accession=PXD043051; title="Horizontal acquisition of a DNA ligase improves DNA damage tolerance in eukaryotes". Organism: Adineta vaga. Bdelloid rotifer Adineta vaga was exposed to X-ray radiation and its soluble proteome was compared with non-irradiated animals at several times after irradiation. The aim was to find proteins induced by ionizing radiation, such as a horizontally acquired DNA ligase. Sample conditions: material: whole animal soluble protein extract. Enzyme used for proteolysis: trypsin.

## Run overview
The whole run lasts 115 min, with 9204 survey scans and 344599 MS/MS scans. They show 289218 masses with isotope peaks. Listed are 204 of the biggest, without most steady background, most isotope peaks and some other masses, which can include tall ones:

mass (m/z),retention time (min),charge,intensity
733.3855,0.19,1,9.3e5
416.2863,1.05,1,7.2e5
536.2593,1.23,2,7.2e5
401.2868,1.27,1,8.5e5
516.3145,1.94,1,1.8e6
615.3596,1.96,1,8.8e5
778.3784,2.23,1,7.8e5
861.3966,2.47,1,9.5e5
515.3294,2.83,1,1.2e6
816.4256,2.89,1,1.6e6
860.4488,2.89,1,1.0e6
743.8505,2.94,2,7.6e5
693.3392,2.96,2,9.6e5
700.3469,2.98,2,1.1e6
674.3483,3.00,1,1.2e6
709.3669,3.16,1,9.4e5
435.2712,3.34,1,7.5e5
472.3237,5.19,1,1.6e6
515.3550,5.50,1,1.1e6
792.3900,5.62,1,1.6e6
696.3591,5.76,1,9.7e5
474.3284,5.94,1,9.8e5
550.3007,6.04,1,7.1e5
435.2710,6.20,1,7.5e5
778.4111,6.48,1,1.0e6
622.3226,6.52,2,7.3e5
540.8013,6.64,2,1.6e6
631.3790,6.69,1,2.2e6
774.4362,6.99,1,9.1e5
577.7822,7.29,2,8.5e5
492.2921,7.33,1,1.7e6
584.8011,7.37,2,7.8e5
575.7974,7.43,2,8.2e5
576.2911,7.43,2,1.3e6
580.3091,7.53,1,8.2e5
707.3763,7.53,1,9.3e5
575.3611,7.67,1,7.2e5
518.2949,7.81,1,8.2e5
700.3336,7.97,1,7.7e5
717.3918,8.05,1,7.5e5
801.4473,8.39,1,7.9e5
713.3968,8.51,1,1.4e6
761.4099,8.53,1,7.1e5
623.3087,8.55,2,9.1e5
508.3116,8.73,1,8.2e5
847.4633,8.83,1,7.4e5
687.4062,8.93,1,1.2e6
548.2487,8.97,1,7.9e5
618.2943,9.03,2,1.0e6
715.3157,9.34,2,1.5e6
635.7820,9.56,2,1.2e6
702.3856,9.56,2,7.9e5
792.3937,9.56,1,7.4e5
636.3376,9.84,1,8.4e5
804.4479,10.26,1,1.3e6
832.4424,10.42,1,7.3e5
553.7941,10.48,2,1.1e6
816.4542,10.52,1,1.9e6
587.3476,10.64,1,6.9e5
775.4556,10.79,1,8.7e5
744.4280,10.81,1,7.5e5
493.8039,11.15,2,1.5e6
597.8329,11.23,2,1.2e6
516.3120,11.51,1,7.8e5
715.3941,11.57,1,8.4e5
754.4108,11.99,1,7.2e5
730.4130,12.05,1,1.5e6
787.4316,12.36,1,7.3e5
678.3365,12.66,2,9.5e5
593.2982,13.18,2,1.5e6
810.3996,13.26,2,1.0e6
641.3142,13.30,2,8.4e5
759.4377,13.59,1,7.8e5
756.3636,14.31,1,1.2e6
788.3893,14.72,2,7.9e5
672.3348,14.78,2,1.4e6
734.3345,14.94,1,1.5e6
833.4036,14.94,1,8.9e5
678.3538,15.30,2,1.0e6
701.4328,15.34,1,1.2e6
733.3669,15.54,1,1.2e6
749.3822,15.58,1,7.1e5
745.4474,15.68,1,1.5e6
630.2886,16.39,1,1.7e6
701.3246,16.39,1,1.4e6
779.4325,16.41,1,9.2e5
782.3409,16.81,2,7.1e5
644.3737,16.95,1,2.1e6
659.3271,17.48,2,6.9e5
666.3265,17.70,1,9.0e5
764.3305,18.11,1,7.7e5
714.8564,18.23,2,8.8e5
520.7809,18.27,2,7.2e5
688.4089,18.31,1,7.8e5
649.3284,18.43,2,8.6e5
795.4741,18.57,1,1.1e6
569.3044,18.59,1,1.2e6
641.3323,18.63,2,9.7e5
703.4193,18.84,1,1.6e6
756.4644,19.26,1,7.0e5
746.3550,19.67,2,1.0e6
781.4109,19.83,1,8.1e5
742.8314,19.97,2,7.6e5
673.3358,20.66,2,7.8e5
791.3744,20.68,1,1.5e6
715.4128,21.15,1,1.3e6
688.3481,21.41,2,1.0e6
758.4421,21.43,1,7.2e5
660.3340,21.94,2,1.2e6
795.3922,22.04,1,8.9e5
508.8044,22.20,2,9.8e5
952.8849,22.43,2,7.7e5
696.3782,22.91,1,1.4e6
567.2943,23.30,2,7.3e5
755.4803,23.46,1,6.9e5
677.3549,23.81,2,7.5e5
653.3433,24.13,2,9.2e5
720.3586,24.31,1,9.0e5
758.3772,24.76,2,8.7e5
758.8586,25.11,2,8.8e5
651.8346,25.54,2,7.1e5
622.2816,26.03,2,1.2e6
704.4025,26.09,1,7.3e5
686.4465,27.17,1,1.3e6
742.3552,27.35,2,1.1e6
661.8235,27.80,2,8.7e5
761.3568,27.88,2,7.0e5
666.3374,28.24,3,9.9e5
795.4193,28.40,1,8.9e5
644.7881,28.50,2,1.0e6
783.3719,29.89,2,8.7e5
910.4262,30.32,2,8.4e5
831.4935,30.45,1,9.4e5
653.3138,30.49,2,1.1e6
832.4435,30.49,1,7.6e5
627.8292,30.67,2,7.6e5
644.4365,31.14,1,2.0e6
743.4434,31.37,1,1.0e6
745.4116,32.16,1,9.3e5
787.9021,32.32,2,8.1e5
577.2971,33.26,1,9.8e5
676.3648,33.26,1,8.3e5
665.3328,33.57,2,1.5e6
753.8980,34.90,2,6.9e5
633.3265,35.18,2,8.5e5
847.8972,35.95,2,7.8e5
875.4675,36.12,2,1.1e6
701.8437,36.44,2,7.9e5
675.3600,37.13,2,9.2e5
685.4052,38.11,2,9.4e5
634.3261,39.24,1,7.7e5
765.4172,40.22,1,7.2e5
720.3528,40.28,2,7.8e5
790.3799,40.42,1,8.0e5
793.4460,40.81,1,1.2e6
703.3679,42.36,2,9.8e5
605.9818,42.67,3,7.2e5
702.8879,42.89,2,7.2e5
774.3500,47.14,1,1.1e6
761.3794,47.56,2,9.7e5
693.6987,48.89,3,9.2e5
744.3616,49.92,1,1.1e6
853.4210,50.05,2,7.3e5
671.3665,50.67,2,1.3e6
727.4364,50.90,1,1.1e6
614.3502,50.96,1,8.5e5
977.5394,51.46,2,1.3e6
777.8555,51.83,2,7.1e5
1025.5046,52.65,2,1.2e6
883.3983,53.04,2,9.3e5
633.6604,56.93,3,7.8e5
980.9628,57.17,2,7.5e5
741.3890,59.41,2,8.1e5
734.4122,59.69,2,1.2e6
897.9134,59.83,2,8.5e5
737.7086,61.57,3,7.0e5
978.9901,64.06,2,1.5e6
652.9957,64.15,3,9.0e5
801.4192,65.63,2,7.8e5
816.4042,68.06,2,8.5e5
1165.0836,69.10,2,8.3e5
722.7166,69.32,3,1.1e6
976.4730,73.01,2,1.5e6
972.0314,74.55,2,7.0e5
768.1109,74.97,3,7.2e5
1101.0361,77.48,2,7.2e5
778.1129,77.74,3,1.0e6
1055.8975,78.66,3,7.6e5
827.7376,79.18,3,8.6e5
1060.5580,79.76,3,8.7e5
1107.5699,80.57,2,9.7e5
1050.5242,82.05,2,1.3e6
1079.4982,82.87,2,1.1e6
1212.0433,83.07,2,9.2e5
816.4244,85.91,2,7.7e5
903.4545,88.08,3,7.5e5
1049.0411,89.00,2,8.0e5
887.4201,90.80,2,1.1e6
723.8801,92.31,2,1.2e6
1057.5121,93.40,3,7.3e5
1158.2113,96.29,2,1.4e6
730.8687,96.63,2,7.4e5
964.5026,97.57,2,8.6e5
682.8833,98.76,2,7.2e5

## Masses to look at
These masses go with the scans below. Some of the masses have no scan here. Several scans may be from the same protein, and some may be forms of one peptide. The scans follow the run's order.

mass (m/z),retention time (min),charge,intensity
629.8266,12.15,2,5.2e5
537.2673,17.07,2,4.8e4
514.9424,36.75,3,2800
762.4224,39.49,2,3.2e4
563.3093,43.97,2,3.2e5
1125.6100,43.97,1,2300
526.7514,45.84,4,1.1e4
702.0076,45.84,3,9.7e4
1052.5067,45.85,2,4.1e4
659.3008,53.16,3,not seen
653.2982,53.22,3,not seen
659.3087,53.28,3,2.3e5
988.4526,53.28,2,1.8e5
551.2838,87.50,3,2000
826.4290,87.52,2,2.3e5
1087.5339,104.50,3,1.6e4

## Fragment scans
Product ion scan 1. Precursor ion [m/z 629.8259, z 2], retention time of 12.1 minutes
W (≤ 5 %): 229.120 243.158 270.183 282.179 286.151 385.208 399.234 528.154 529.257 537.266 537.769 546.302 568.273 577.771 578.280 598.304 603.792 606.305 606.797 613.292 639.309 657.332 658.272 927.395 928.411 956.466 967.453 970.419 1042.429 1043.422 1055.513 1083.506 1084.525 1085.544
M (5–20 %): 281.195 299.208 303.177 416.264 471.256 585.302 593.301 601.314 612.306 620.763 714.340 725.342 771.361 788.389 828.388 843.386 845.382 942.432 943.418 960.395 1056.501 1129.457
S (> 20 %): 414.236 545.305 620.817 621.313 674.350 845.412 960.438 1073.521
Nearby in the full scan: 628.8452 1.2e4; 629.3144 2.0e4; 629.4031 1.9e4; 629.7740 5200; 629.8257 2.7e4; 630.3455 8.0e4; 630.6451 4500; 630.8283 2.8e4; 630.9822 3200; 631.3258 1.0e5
Interpreted peaks: 229.120 (internal-LD) | 281.195 (b3-H2O) | 282.179 (b3-NH3) | 286.151 (y2-NH3) | 299.208 (b3) | 303.177 (y2) | 399.234 (y3-NH3) | 414.236 (b4) | 416.264 (y3) | 471.256 (b5) | 537.266 (y9^2) | 537.769 (y9^2 M+1) | 545.305 (y4) | 568.273 (b6-NH3) | 585.302 (b6) | 601.314 (y10^2) | 620.817 (precursor-H2O^2) | 621.313 (precursor-NH3^2) | 674.350 (y5) | 714.340 (b7) | 771.361 (y6-NH3) | 788.389 (y6) | 828.388 (y7-NH3) | 843.386 (b8) | 845.412 (y7) | 942.432 (y8-H2O) | 943.418 (y8-NH3) | 956.466 (b9) | 960.438 (y8) | 1055.513 (y9-H2O) | 1056.501 (y9-NH3) | 1073.521 (y9) | 1084.525 (b10)
Peptide call: GKLDGNEELQR (very high, 99%)

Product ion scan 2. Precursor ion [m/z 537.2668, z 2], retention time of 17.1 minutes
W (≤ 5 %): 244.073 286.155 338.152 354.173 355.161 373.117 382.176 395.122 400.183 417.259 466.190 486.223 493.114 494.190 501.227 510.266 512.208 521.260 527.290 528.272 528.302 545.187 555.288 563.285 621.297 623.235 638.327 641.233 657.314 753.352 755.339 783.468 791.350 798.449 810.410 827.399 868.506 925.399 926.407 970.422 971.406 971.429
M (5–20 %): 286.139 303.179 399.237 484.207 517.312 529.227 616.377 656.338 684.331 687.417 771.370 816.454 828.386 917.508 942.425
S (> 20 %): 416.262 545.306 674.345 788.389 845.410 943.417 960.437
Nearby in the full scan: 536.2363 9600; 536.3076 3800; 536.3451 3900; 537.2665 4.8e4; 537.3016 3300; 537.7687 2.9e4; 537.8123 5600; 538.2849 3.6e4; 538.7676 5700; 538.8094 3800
Against scan 1, this peptide measures about 185.12 Da lighter. Recurring here: scan 1's y2, y3, y4, y5, y6, y7 and y8. Shifted by that mass: that scan's b5 to 286.139 (b3 here), b6 to 400.183 (b4 here), b7 to 529.227 (b5 here).
Interpreted peaks: 286.139 (b3) | 286.155 (y2-NH3) | 303.179 (y2) | 382.176 (b4-H2O) | 399.237 (y3-NH3) | 400.183 (b4) | 416.262 (y3) | 486.223 (internal-NEEL) | 501.227 (a5) | 527.290 (y4-H2O) | 528.272 (y4-NH3) | 529.227 (b5) | 545.306 (y4) | 641.233 (b6-NH3) | 656.338 (y5-H2O) | 657.314 (y5-NH3) | 674.345 (y5) | 771.370 (y6-NH3) | 788.389 (y6) | 827.399 (y7-H2O) | 828.386 (y7-NH3) | 845.410 (y7) | 942.425 (y8-H2O) | 943.417 (y8-NH3) | 960.437 (y8)
Peptide call: LDGNEELQR (very high, 99%)

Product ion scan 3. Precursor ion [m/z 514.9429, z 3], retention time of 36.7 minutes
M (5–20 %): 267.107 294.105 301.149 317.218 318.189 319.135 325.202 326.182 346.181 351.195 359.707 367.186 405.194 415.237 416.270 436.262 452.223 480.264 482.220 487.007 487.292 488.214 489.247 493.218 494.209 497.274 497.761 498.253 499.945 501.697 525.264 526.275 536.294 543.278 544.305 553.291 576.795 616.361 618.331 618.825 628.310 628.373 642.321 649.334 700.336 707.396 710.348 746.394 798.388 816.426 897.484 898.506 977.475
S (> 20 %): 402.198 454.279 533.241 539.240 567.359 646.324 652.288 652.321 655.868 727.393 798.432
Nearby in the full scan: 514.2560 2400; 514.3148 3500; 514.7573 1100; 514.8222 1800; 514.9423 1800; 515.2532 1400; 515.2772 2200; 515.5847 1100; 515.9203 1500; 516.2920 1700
Interpreted peaks: 301.149 (internal-K[Carbamidomethyl]D) | 317.218 (y3) | 402.198 (internal-TK[Carbamidomethyl]D) | 454.279 (y4) | 482.220 (internal-AC[Carbamidomethyl]IH) | 497.274 (y9-NH3^2) | 533.241 (b4) | 567.359 (y5) | 618.331 (a5) | 628.310 (b5-H2O) | 642.321 (b11^2) | 646.324 (b5) | 655.868 (y11^2) | 727.393 (y6) | 798.432 (y7) | 816.426 (b7)
Peptide call: MTK[Carbamidomethyl]DLVAC[Carbamidomethyl]IHGLK (moderate, 70%) or MTKD[Carbamidomethyl]LVAC[Carbamidomethyl]IHGLK (very low, 5%)

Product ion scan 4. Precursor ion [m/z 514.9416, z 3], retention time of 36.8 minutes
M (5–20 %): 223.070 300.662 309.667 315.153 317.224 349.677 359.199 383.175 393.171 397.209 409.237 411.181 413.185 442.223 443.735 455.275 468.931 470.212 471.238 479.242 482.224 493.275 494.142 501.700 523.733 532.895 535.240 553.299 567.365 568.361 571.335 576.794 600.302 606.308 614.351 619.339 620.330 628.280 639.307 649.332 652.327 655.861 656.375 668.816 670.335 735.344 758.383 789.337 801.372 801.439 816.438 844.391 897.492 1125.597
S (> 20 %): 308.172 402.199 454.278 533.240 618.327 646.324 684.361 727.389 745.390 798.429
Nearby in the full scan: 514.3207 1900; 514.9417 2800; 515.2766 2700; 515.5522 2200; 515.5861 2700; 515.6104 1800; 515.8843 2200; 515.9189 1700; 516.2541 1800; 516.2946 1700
Interpreted peaks: 308.172 (internal-IHG) | 315.153 (b5-NH3^2) | 317.224 (y3) | 402.199 (internal-TK[Carbamidomethyl]D) | 411.181 (internal-C[Carbamidomethyl]IH) | 454.278 (y4) | 533.240 (b4) | 567.365 (y5) | 618.327 (a5) | 646.324 (b5) | 655.861 (y11^2) | 727.389 (y6) | 745.390 (b6) | 798.429 (y7) | 816.438 (b7) | 897.492 (y8) | 1125.597 (y10)
Peptide call: MTK[Carbamidomethyl]DLVAC[Carbamidomethyl]IHGLK (moderate, 70%)

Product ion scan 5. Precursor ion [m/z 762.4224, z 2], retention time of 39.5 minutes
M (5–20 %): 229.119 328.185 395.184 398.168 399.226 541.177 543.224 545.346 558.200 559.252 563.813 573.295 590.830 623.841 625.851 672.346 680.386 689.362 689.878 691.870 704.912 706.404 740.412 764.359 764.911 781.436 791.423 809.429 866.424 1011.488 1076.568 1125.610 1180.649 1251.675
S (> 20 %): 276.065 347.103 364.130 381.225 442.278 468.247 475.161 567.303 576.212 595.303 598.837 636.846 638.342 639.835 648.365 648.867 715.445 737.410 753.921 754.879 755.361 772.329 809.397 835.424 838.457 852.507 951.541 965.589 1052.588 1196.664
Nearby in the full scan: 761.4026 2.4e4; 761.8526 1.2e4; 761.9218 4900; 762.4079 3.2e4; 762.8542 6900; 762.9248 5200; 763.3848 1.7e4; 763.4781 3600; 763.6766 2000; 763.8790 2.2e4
Interpreted peaks: 229.119 (b2) | 328.185 (b3) | 399.226 (b4) | 545.346 (y4) | 559.252 (b5) | 598.837 (y10^2) | 639.835 (b11^2) | 648.365 (y11^2) | 648.867 (y11^2 M+1) | 672.346 (b6) | 689.362 (b12^2) | 704.912 (y12^2) | 715.445 (y6) | 753.921 (precursor-NH3^2) | 809.397 (b7) | 852.507 (y7) | 866.424 (b8) | 965.589 (y8) | 1125.610 (y9) | 1196.664 (y10)
Peptide call: DLVAC[Carbamidomethyl]IHGLK[Carbamidomethyl]NVK (moderate, 70%)

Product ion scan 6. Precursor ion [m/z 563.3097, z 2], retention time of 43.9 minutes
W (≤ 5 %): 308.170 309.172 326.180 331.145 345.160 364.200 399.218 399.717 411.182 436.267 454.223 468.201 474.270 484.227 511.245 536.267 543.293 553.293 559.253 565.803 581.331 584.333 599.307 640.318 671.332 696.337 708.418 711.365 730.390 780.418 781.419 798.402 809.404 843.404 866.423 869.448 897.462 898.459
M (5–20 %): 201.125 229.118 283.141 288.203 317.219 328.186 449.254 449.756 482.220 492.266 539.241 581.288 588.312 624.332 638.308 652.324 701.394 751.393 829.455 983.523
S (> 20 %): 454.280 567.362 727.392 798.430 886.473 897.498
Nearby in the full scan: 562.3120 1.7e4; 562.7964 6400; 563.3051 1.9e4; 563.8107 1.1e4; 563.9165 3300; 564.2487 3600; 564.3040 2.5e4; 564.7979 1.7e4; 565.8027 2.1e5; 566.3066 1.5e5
Interpreted peaks: 201.125 (a2) | 229.118 (b2) | 308.170 (internal-IHG) | 317.219 (y3) | 328.186 (b3) | 331.145 (internal-VAC[Carbamidomethyl]) | 345.160 (internal-AC[Carbamidomethyl]I) | 364.200 (y6^2) | 399.218 (b4) | 399.717 (y7^2) | 411.182 (internal-C[Carbamidomethyl]IH) | 436.267 (y4-H2O) | 449.254 (y8^2) | 449.756 (y8^2 M+1) | 454.280 (y4) | 468.201 (internal-C[Carbamidomethyl]IHG) | 482.220 (internal-AC[Carbamidomethyl]IH) | 559.253 (b5) | 567.362 (y5) | 727.392 (y6) | 798.430 (y7) | 809.404 (b7) | 866.423 (b8) | 897.498 (y8)
Peptide call: DLVAC[Carbamidomethyl]IHGLK (very high, 99%)

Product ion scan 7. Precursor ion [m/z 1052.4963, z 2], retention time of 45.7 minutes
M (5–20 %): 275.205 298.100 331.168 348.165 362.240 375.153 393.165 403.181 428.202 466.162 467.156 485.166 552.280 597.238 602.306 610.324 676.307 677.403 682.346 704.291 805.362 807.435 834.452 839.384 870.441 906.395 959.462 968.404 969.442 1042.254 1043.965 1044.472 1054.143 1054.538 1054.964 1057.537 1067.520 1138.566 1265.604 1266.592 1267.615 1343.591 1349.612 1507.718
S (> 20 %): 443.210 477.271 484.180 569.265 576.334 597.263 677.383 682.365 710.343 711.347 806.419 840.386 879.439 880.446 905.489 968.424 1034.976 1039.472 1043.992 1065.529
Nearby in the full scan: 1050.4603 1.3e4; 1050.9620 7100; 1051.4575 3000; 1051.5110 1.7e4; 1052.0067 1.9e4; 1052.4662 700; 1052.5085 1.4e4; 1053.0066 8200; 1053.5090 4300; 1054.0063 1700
Interpreted peaks: 275.205 (y2) | 362.240 (y3) | 403.181 (internal-TVDS) | 443.210 (internal-LEEA) | 466.162 (b3-H2O) | 477.271 (y4) | 484.180 (b3) | 569.265 (a4) | 576.334 (y5) | 597.263 (b4) | 677.383 (y6) | 682.346 (a5) | 710.343 (b5) | 805.362 (b13-H2O^2) | 839.384 (b6) | 870.441 (y15-H2O^2) | 879.439 (y15^2) | 905.489 (y8) | 906.395 (b15-H2O^2) | 959.462 (y16^2) | 968.424 (b7) | 1039.472 (b8) | 1043.992 (precursor-NH3^2) | 1065.529 (y9) | 1265.604 (y11) | 1507.718 (y13)
Peptide call: WC[Carbamidomethyl]HLLEEAC[Carbamidomethyl]IDTVDSKK (very high, 99%)

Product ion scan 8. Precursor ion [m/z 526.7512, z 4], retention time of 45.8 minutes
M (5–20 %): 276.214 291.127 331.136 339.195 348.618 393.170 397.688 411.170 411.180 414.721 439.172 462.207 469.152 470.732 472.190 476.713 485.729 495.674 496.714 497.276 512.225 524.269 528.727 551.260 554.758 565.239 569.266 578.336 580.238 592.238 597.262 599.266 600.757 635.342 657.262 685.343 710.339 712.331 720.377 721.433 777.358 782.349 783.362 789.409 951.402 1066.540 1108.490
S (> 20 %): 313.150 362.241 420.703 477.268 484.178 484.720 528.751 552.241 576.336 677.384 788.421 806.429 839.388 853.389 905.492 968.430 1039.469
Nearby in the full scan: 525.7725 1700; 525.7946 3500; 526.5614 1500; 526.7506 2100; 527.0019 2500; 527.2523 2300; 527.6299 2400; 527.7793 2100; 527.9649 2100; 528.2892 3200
The same neutral mass as scan 7, at another charge and at about the same time. The peaks in common include that scan's b6, b7, b8, y3, y4, y5, y6 and y8.
Interpreted peaks: 339.195 (y6^2) | 362.241 (y3) | 411.180 (internal-C[Carbamidomethyl]HL) | 477.268 (y4) | 484.178 (b3) | 484.720 (b7^2) | 524.269 (internal-C[Carbamidomethyl]HLL) | 569.266 (a4) | 576.336 (y5) | 597.262 (b4) | 677.384 (y6) | 710.339 (b5) | 839.388 (b6) | 905.492 (y8) | 968.430 (b7) | 1039.469 (b8)
Peptide call: WC[Carbamidomethyl]HLLEEAC[Carbamidomethyl]IDTVDSKK (very high, 99%)

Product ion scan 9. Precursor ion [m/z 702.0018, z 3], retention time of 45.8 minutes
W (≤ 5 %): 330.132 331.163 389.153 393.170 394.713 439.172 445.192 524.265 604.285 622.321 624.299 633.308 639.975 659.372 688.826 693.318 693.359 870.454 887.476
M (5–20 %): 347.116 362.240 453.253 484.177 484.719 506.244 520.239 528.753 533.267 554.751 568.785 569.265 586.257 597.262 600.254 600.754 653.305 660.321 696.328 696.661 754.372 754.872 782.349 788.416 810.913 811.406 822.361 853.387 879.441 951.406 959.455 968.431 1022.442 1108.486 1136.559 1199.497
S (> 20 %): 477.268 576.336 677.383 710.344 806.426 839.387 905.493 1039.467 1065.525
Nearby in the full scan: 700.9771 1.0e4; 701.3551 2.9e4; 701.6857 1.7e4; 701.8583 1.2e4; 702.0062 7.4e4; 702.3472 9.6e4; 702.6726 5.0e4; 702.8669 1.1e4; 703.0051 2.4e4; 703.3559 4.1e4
Same neutral mass as scan 7, in a different charge state and at about the same time. Recurring here: scan 7's y3, y4, y5, y6, y8, y9, y15^2 and y16^2.
Interpreted peaks: 330.132 (internal-EEA) | 331.163 (internal-DSK) | 347.116 (b2) | 362.240 (y3) | 453.253 (y8^2) | 477.268 (y4) | 484.177 (b3) | 484.719 (b7^2) | 520.239 (b8^2) | 524.265 (y9-H2O^2) | 533.267 (y9^2) | 568.785 (y10^2) | 569.265 (a4) | 576.336 (y5) | 597.262 (b4) | 600.254 (b9^2) | 600.754 (b9^2 M+1) | 624.299 (y11-H2O^2) | 633.308 (y11^2) | 639.975 (y16^3) | 659.372 (y6-H2O) | 677.383 (y6) | 688.826 (y12-H2O^2) | 696.328 (precursor-NH3^3) | 696.661 (precursor-NH3^3 M+1) | 710.344 (b5) | 754.372 (y13^2) | 754.872 (y13^2 M+1) | 810.913 (y14^2) | 839.387 (b6) | 879.441 (y15^2) | 887.476 (y8-H2O) | 905.493 (y8) | 959.455 (y16^2) | 968.431 (b7) | 1039.467 (b8) | 1065.525 (y9) | 1136.559 (y10) | 1199.497 (b9)
Peptide call: WC[Carbamidomethyl]HLLEEAC[Carbamidomethyl]IDTVDSKK (very high, 99%)

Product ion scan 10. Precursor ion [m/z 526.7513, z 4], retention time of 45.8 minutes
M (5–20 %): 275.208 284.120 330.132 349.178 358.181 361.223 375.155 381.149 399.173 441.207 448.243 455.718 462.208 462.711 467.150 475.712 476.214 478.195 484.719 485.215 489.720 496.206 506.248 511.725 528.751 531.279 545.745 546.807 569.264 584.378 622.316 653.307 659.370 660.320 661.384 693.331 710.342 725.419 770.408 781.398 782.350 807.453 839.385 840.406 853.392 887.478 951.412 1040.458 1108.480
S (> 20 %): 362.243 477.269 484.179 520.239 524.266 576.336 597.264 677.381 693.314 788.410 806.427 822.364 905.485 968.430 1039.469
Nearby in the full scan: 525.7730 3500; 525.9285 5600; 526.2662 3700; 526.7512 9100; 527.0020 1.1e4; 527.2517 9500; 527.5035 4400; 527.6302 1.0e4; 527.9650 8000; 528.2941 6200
The same precursor as scan 8 and at about the same time. Shared peaks include that scan's b7, b7^2, b8, y3, y4, y5, y6 and y8.
Interpreted peaks: 275.208 (y2) | 330.132 (internal-EEA) | 362.243 (y3) | 475.712 (b7-H2O^2) | 476.214 (b7-H2O^2 M+1) | 477.269 (y4) | 484.179 (b3) | 484.719 (b7^2) | 520.239 (b8^2) | 524.266 (y9-H2O^2) | 569.264 (a4) | 576.336 (y5) | 597.264 (b4) | 653.307 (b16^3) | 659.370 (y6-H2O) | 677.381 (y6) | 710.342 (b5) | 839.385 (b6) | 887.478 (y8-H2O) | 905.485 (y8) | 968.430 (b7) | 1039.469 (b8)
Peptide call: WC[Carbamidomethyl]HLLEEAC[Carbamidomethyl]IDTVDSKK (very high, 99%)

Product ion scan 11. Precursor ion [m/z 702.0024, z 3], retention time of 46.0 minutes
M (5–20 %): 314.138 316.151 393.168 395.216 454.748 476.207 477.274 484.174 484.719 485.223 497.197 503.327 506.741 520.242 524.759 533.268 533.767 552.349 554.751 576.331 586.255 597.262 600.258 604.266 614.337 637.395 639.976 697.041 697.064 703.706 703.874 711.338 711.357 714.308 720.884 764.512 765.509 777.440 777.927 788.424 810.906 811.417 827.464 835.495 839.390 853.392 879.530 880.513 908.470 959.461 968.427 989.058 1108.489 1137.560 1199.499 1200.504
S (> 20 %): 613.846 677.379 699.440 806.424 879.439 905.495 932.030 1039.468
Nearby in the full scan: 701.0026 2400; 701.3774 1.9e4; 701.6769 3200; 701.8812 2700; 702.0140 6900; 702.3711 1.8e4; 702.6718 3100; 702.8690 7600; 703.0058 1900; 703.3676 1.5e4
The same precursor as scan 9 and at about the same time. The peaks in common include scan 9's y5, y6, y8, y9^2, y14^2, y15^2, y16^2 and y16^3.
Interpreted peaks: 316.151 (internal-DTV) | 477.274 (y4) | 484.174 (b3) | 484.719 (b7^2) | 485.223 (b7^2 M+1) | 520.242 (b8^2) | 524.759 (y9-NH3^2) | 533.268 (y9^2) | 533.767 (y9^2 M+1) | 576.331 (y5) | 597.262 (b4) | 600.258 (b9^2) | 639.976 (y16^3) | 677.379 (y6) | 714.308 (b11^2) | 810.906 (y14^2) | 839.390 (b6) | 879.439 (y15^2) | 905.495 (y8) | 959.461 (y16^2) | 968.427 (b7) | 1039.468 (b8) | 1199.499 (b9)
Peptide call: WC[Carbamidomethyl]HLLEEAC[Carbamidomethyl]IDTVDSKK (very high, 99%)

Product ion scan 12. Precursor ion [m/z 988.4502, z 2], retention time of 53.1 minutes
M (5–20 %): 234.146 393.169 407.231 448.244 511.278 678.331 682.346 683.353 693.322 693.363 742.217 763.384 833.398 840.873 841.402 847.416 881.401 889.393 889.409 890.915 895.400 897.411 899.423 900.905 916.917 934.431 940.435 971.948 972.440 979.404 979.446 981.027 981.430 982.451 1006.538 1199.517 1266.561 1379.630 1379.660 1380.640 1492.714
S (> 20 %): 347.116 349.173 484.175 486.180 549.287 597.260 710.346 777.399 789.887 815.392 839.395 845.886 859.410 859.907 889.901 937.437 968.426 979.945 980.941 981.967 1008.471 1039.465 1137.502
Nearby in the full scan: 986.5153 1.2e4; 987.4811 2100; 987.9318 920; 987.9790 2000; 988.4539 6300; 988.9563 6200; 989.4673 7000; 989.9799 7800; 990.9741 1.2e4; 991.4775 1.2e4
Against scan 8, this peptide measures about 128.09 Da lighter. The peaks in common include scan 8's b3, b4, b5, b6, b7 and b8. Moved by the same mass: that scan's y3 to 234.146 (y2 here), y4 to 349.173 (y3 here), y5 to 448.244 (y4 here), y6 to 549.287 (y5 here), y8 to 777.399 (y7 here).
Interpreted peaks: 234.146 (y2) | 347.116 (b2) | 349.173 (y3) | 448.244 (y4) | 484.175 (b3) | 549.287 (y5) | 597.260 (b4) | 682.346 (a5) | 710.346 (b5) | 777.399 (y7) | 815.392 (y14^2) | 839.395 (b6) | 895.400 (y15^2) | 937.437 (y8) | 940.435 (a7) | 968.426 (b7) | 979.446 (precursor-H2O^2) | 979.945 (precursor-NH3^2) | 1008.471 (y9) | 1039.465 (b8) | 1137.502 (y10) | 1199.517 (b9) | 1266.561 (y11) | 1379.630 (y12) | 1492.714 (y13)
Peptide call: WC[Carbamidomethyl]HLLEEAC[Carbamidomethyl]IDTVDSK (very high, 99%)

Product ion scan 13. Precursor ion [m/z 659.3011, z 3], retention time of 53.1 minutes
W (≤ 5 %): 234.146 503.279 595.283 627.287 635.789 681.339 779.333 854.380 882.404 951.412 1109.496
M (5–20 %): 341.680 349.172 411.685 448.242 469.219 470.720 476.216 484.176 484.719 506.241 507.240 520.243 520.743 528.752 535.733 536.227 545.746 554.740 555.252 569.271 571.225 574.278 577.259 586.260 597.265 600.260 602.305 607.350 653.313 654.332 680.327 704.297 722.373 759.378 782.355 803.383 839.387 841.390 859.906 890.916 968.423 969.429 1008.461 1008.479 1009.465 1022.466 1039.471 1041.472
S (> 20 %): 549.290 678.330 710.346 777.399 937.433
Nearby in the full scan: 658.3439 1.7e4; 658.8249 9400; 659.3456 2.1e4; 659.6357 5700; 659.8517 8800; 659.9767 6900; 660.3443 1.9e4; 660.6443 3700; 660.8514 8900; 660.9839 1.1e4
Same neutral mass as scan 12, at another charge and at about the same time. Recurring here: that scan's b8, y2, y3, y4, y5, y7, y8 and y9.
Interpreted peaks: 234.146 (y2) | 349.172 (y3) | 448.242 (y4) | 469.219 (y8^2) | 484.176 (b3) | 484.719 (b7^2) | 520.243 (b8^2) | 549.290 (y5) | 569.271 (a4) | 597.265 (b4) | 600.260 (b9^2) | 710.346 (b5) | 777.399 (y7) | 839.387 (b6) | 937.433 (y8) | 968.423 (b7) | 1008.461 (y9) | 1039.471 (b8)
Peptide call: WC[Carbamidomethyl]HLLEEAC[Carbamidomethyl]IDTVDSK (very high, 99%)

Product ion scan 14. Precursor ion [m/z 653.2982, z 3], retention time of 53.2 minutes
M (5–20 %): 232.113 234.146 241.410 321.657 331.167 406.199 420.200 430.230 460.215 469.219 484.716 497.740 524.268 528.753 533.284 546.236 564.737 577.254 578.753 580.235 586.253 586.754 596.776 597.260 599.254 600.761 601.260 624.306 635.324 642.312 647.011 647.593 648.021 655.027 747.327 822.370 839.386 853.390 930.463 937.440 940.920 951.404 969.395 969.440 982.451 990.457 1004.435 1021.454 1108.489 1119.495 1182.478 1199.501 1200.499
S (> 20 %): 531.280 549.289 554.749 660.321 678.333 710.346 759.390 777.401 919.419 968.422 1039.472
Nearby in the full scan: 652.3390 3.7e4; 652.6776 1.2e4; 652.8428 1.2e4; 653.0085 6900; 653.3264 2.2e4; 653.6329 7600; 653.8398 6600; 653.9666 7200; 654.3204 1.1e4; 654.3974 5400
Interpreted peaks: no assignments
Peptide call: none found

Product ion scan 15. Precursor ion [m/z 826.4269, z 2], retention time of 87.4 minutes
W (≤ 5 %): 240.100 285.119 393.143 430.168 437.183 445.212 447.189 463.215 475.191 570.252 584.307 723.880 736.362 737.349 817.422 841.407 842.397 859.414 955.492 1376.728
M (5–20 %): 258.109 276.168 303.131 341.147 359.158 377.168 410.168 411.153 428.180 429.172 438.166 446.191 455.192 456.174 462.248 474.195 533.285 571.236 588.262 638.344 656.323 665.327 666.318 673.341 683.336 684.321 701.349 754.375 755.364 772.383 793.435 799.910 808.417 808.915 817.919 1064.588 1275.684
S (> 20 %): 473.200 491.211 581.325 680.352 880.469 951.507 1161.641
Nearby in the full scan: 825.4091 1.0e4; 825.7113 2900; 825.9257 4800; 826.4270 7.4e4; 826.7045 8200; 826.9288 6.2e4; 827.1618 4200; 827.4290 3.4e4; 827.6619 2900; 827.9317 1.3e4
Interpreted peaks: 258.109 (b3-H2O) | 276.168 (y2) | 285.119 (internal-STN-H2O) | 303.131 (internal-STN) | 359.158 (b4-H2O) | 377.168 (b4) | 462.248 (y3) | 463.215 (a5) | 473.200 (b5-H2O) | 491.211 (b5) | 533.285 (y4) | 570.252 (b6-H2O) | 571.236 (b6-NH3) | 581.325 (y10^2) | 588.262 (b6) | 638.344 (y11^2) | 680.352 (y5) | 683.336 (b7-H2O) | 684.321 (b7-NH3) | 701.349 (b7) | 723.880 (y13-NH3^2) | 754.375 (b8-H2O) | 755.364 (b8-NH3) | 772.383 (b8) | 793.435 (y6) | 817.422 (precursor-H2O^2) | 817.919 (precursor-NH3^2) | 841.407 (b9-H2O) | 842.397 (b9-NH3) | 859.414 (b9) | 880.469 (y7) | 951.507 (y8) | 1064.588 (y9) | 1161.641 (y10) | 1275.684 (y11) | 1376.728 (y12)
Peptide call: STSTNPIASIFAWTR (very high, 99%)

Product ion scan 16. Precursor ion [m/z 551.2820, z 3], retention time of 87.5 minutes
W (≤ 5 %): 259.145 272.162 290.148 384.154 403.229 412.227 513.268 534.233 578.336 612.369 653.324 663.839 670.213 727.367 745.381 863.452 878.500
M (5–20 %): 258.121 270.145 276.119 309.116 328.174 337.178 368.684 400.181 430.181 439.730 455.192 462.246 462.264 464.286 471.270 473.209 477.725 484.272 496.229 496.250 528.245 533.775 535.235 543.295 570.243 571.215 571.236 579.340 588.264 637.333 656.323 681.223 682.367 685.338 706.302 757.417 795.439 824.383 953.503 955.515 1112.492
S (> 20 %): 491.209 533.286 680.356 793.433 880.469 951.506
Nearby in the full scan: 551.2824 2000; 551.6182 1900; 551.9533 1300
Same neutral mass as scan 15, in a different charge state and at about the same time. Shared peaks include scan 15's b5, b6, y3, y4, y5, y6, y7 and y8.
Interpreted peaks: 272.162 (internal-IAS) | 276.119 (b3) | 400.181 (internal-STNP) | 462.246 (y3) | 491.209 (b5) | 533.286 (y4) | 571.236 (b6-NH3) | 588.264 (b6) | 680.356 (y5) | 793.433 (y6) | 880.469 (y7) | 951.506 (y8)
Peptide call: STSTNPIASIFAWTR (high, 90%)

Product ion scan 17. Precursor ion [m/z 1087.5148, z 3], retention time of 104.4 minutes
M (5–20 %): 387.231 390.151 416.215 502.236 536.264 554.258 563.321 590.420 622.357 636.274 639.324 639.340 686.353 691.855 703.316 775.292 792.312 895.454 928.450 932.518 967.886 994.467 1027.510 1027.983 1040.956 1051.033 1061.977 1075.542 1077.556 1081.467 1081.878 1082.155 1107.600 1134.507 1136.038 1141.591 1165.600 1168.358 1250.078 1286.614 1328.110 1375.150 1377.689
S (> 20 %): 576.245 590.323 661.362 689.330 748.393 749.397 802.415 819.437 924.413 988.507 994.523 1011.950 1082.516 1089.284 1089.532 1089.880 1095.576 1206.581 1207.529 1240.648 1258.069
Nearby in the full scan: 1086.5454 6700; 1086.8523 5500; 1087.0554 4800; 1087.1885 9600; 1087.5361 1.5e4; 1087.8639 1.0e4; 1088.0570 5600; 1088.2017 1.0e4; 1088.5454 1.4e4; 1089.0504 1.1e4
Interpreted peaks: 416.215 (y4) | 576.245 (y5) | 775.292 (b7-NH3) | 792.312 (b7) | 928.450 (y18^2) | 1027.983 (y20^2)
Peptide call: NYDGDVQSDIVAQGYGSLGLM[Oxidation]SSVLVC[Carbamidomethyl]PDGK (low, 60%)
Likely also present: HDSSILDLVFIMDC[Carbamidomethyl]TGSMGSYIASATNSIR/3 at m/z 1087.85, with 590.323 (y5) | 661.362 (y6) | 748.393 (y7) | 819.437 (y8) | 932.518 (y9) | 1095.576 (y10)

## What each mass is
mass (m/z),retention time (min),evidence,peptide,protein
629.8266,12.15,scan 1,GKLDGNEELQR,Isocitrate dehydrogenase [NADP] (A0A815IEE1)
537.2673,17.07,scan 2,LDGNEELQR,Isocitrate dehydrogenase [NADP] (A0A815IEE1)
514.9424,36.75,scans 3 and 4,MTK[Carbamidomethyl]DLVAC[Carbamidomethyl]IHGLK (uncertain),"Isocitrate dehydrogenase [NADP] (A0A815IEE1), if the peptide is right"
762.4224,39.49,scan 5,DLVAC[Carbamidomethyl]IHGLK[Carbamidomethyl]NVK (uncertain),"Isocitrate dehydrogenase [NADP] (A0A815IEE1), if the peptide is right"
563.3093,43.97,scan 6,DLVAC[Carbamidomethyl]IHGLK,Isocitrate dehydrogenase [NADP] (A0A815IEE1)
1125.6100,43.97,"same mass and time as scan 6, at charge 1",DLVAC[Carbamidomethyl]IHGLK,Isocitrate dehydrogenase [NADP] (A0A815IEE1)
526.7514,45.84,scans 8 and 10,WC[Carbamidomethyl]HLLEEAC[Carbamidomethyl]IDTVDSKK,Isocitrate dehydrogenase [NADP] (A0A815IEE1)
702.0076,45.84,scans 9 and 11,WC[Carbamidomethyl]HLLEEAC[Carbamidomethyl]IDTVDSKK,Isocitrate dehydrogenase [NADP] (A0A815IEE1)
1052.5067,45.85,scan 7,WC[Carbamidomethyl]HLLEEAC[Carbamidomethyl]IDTVDSKK,Isocitrate dehydrogenase [NADP] (A0A815IEE1)
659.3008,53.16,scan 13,WC[Carbamidomethyl]HLLEEAC[Carbamidomethyl]IDTVDSK,Isocitrate dehydrogenase [NADP] (A0A815IEE1)
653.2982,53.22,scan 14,unknown,-
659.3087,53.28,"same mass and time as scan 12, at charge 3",WC[Carbamidomethyl]HLLEEAC[Carbamidomethyl]IDTVDSK,Isocitrate dehydrogenase [NADP] (A0A815IEE1)
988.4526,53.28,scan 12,WC[Carbamidomethyl]HLLEEAC[Carbamidomethyl]IDTVDSK,Isocitrate dehydrogenase [NADP] (A0A815IEE1)
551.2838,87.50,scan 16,STSTNPIASIFAWTR,Isocitrate dehydrogenase [NADP] (A0A815IEE1)
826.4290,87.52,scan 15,STSTNPIASIFAWTR,Isocitrate dehydrogenase [NADP] (A0A815IEE1)
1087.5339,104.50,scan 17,NYDGDVQSDIVAQGYGSLGLM[Oxidation]SSVLVC[Carbamidomethyl]PDGK (uncertain),"Isocitrate dehydrogenase [NADP] (A0A815IEE1), if the peptide is right"

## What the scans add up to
- Scans 1, 2, 6, 7, 8, 9, 10, 11, 12, 13, 15 and 16: 6 peptides of Isocitrate dehydrogenase [NADP] (OKA104_LOCUS21795, A0A815IEE1, Adineta steineri). These scans cover residues 370-384, 390-417 and 421-430 of its 459 residues. Scans 3, 4, 5 and 17 may belong here too.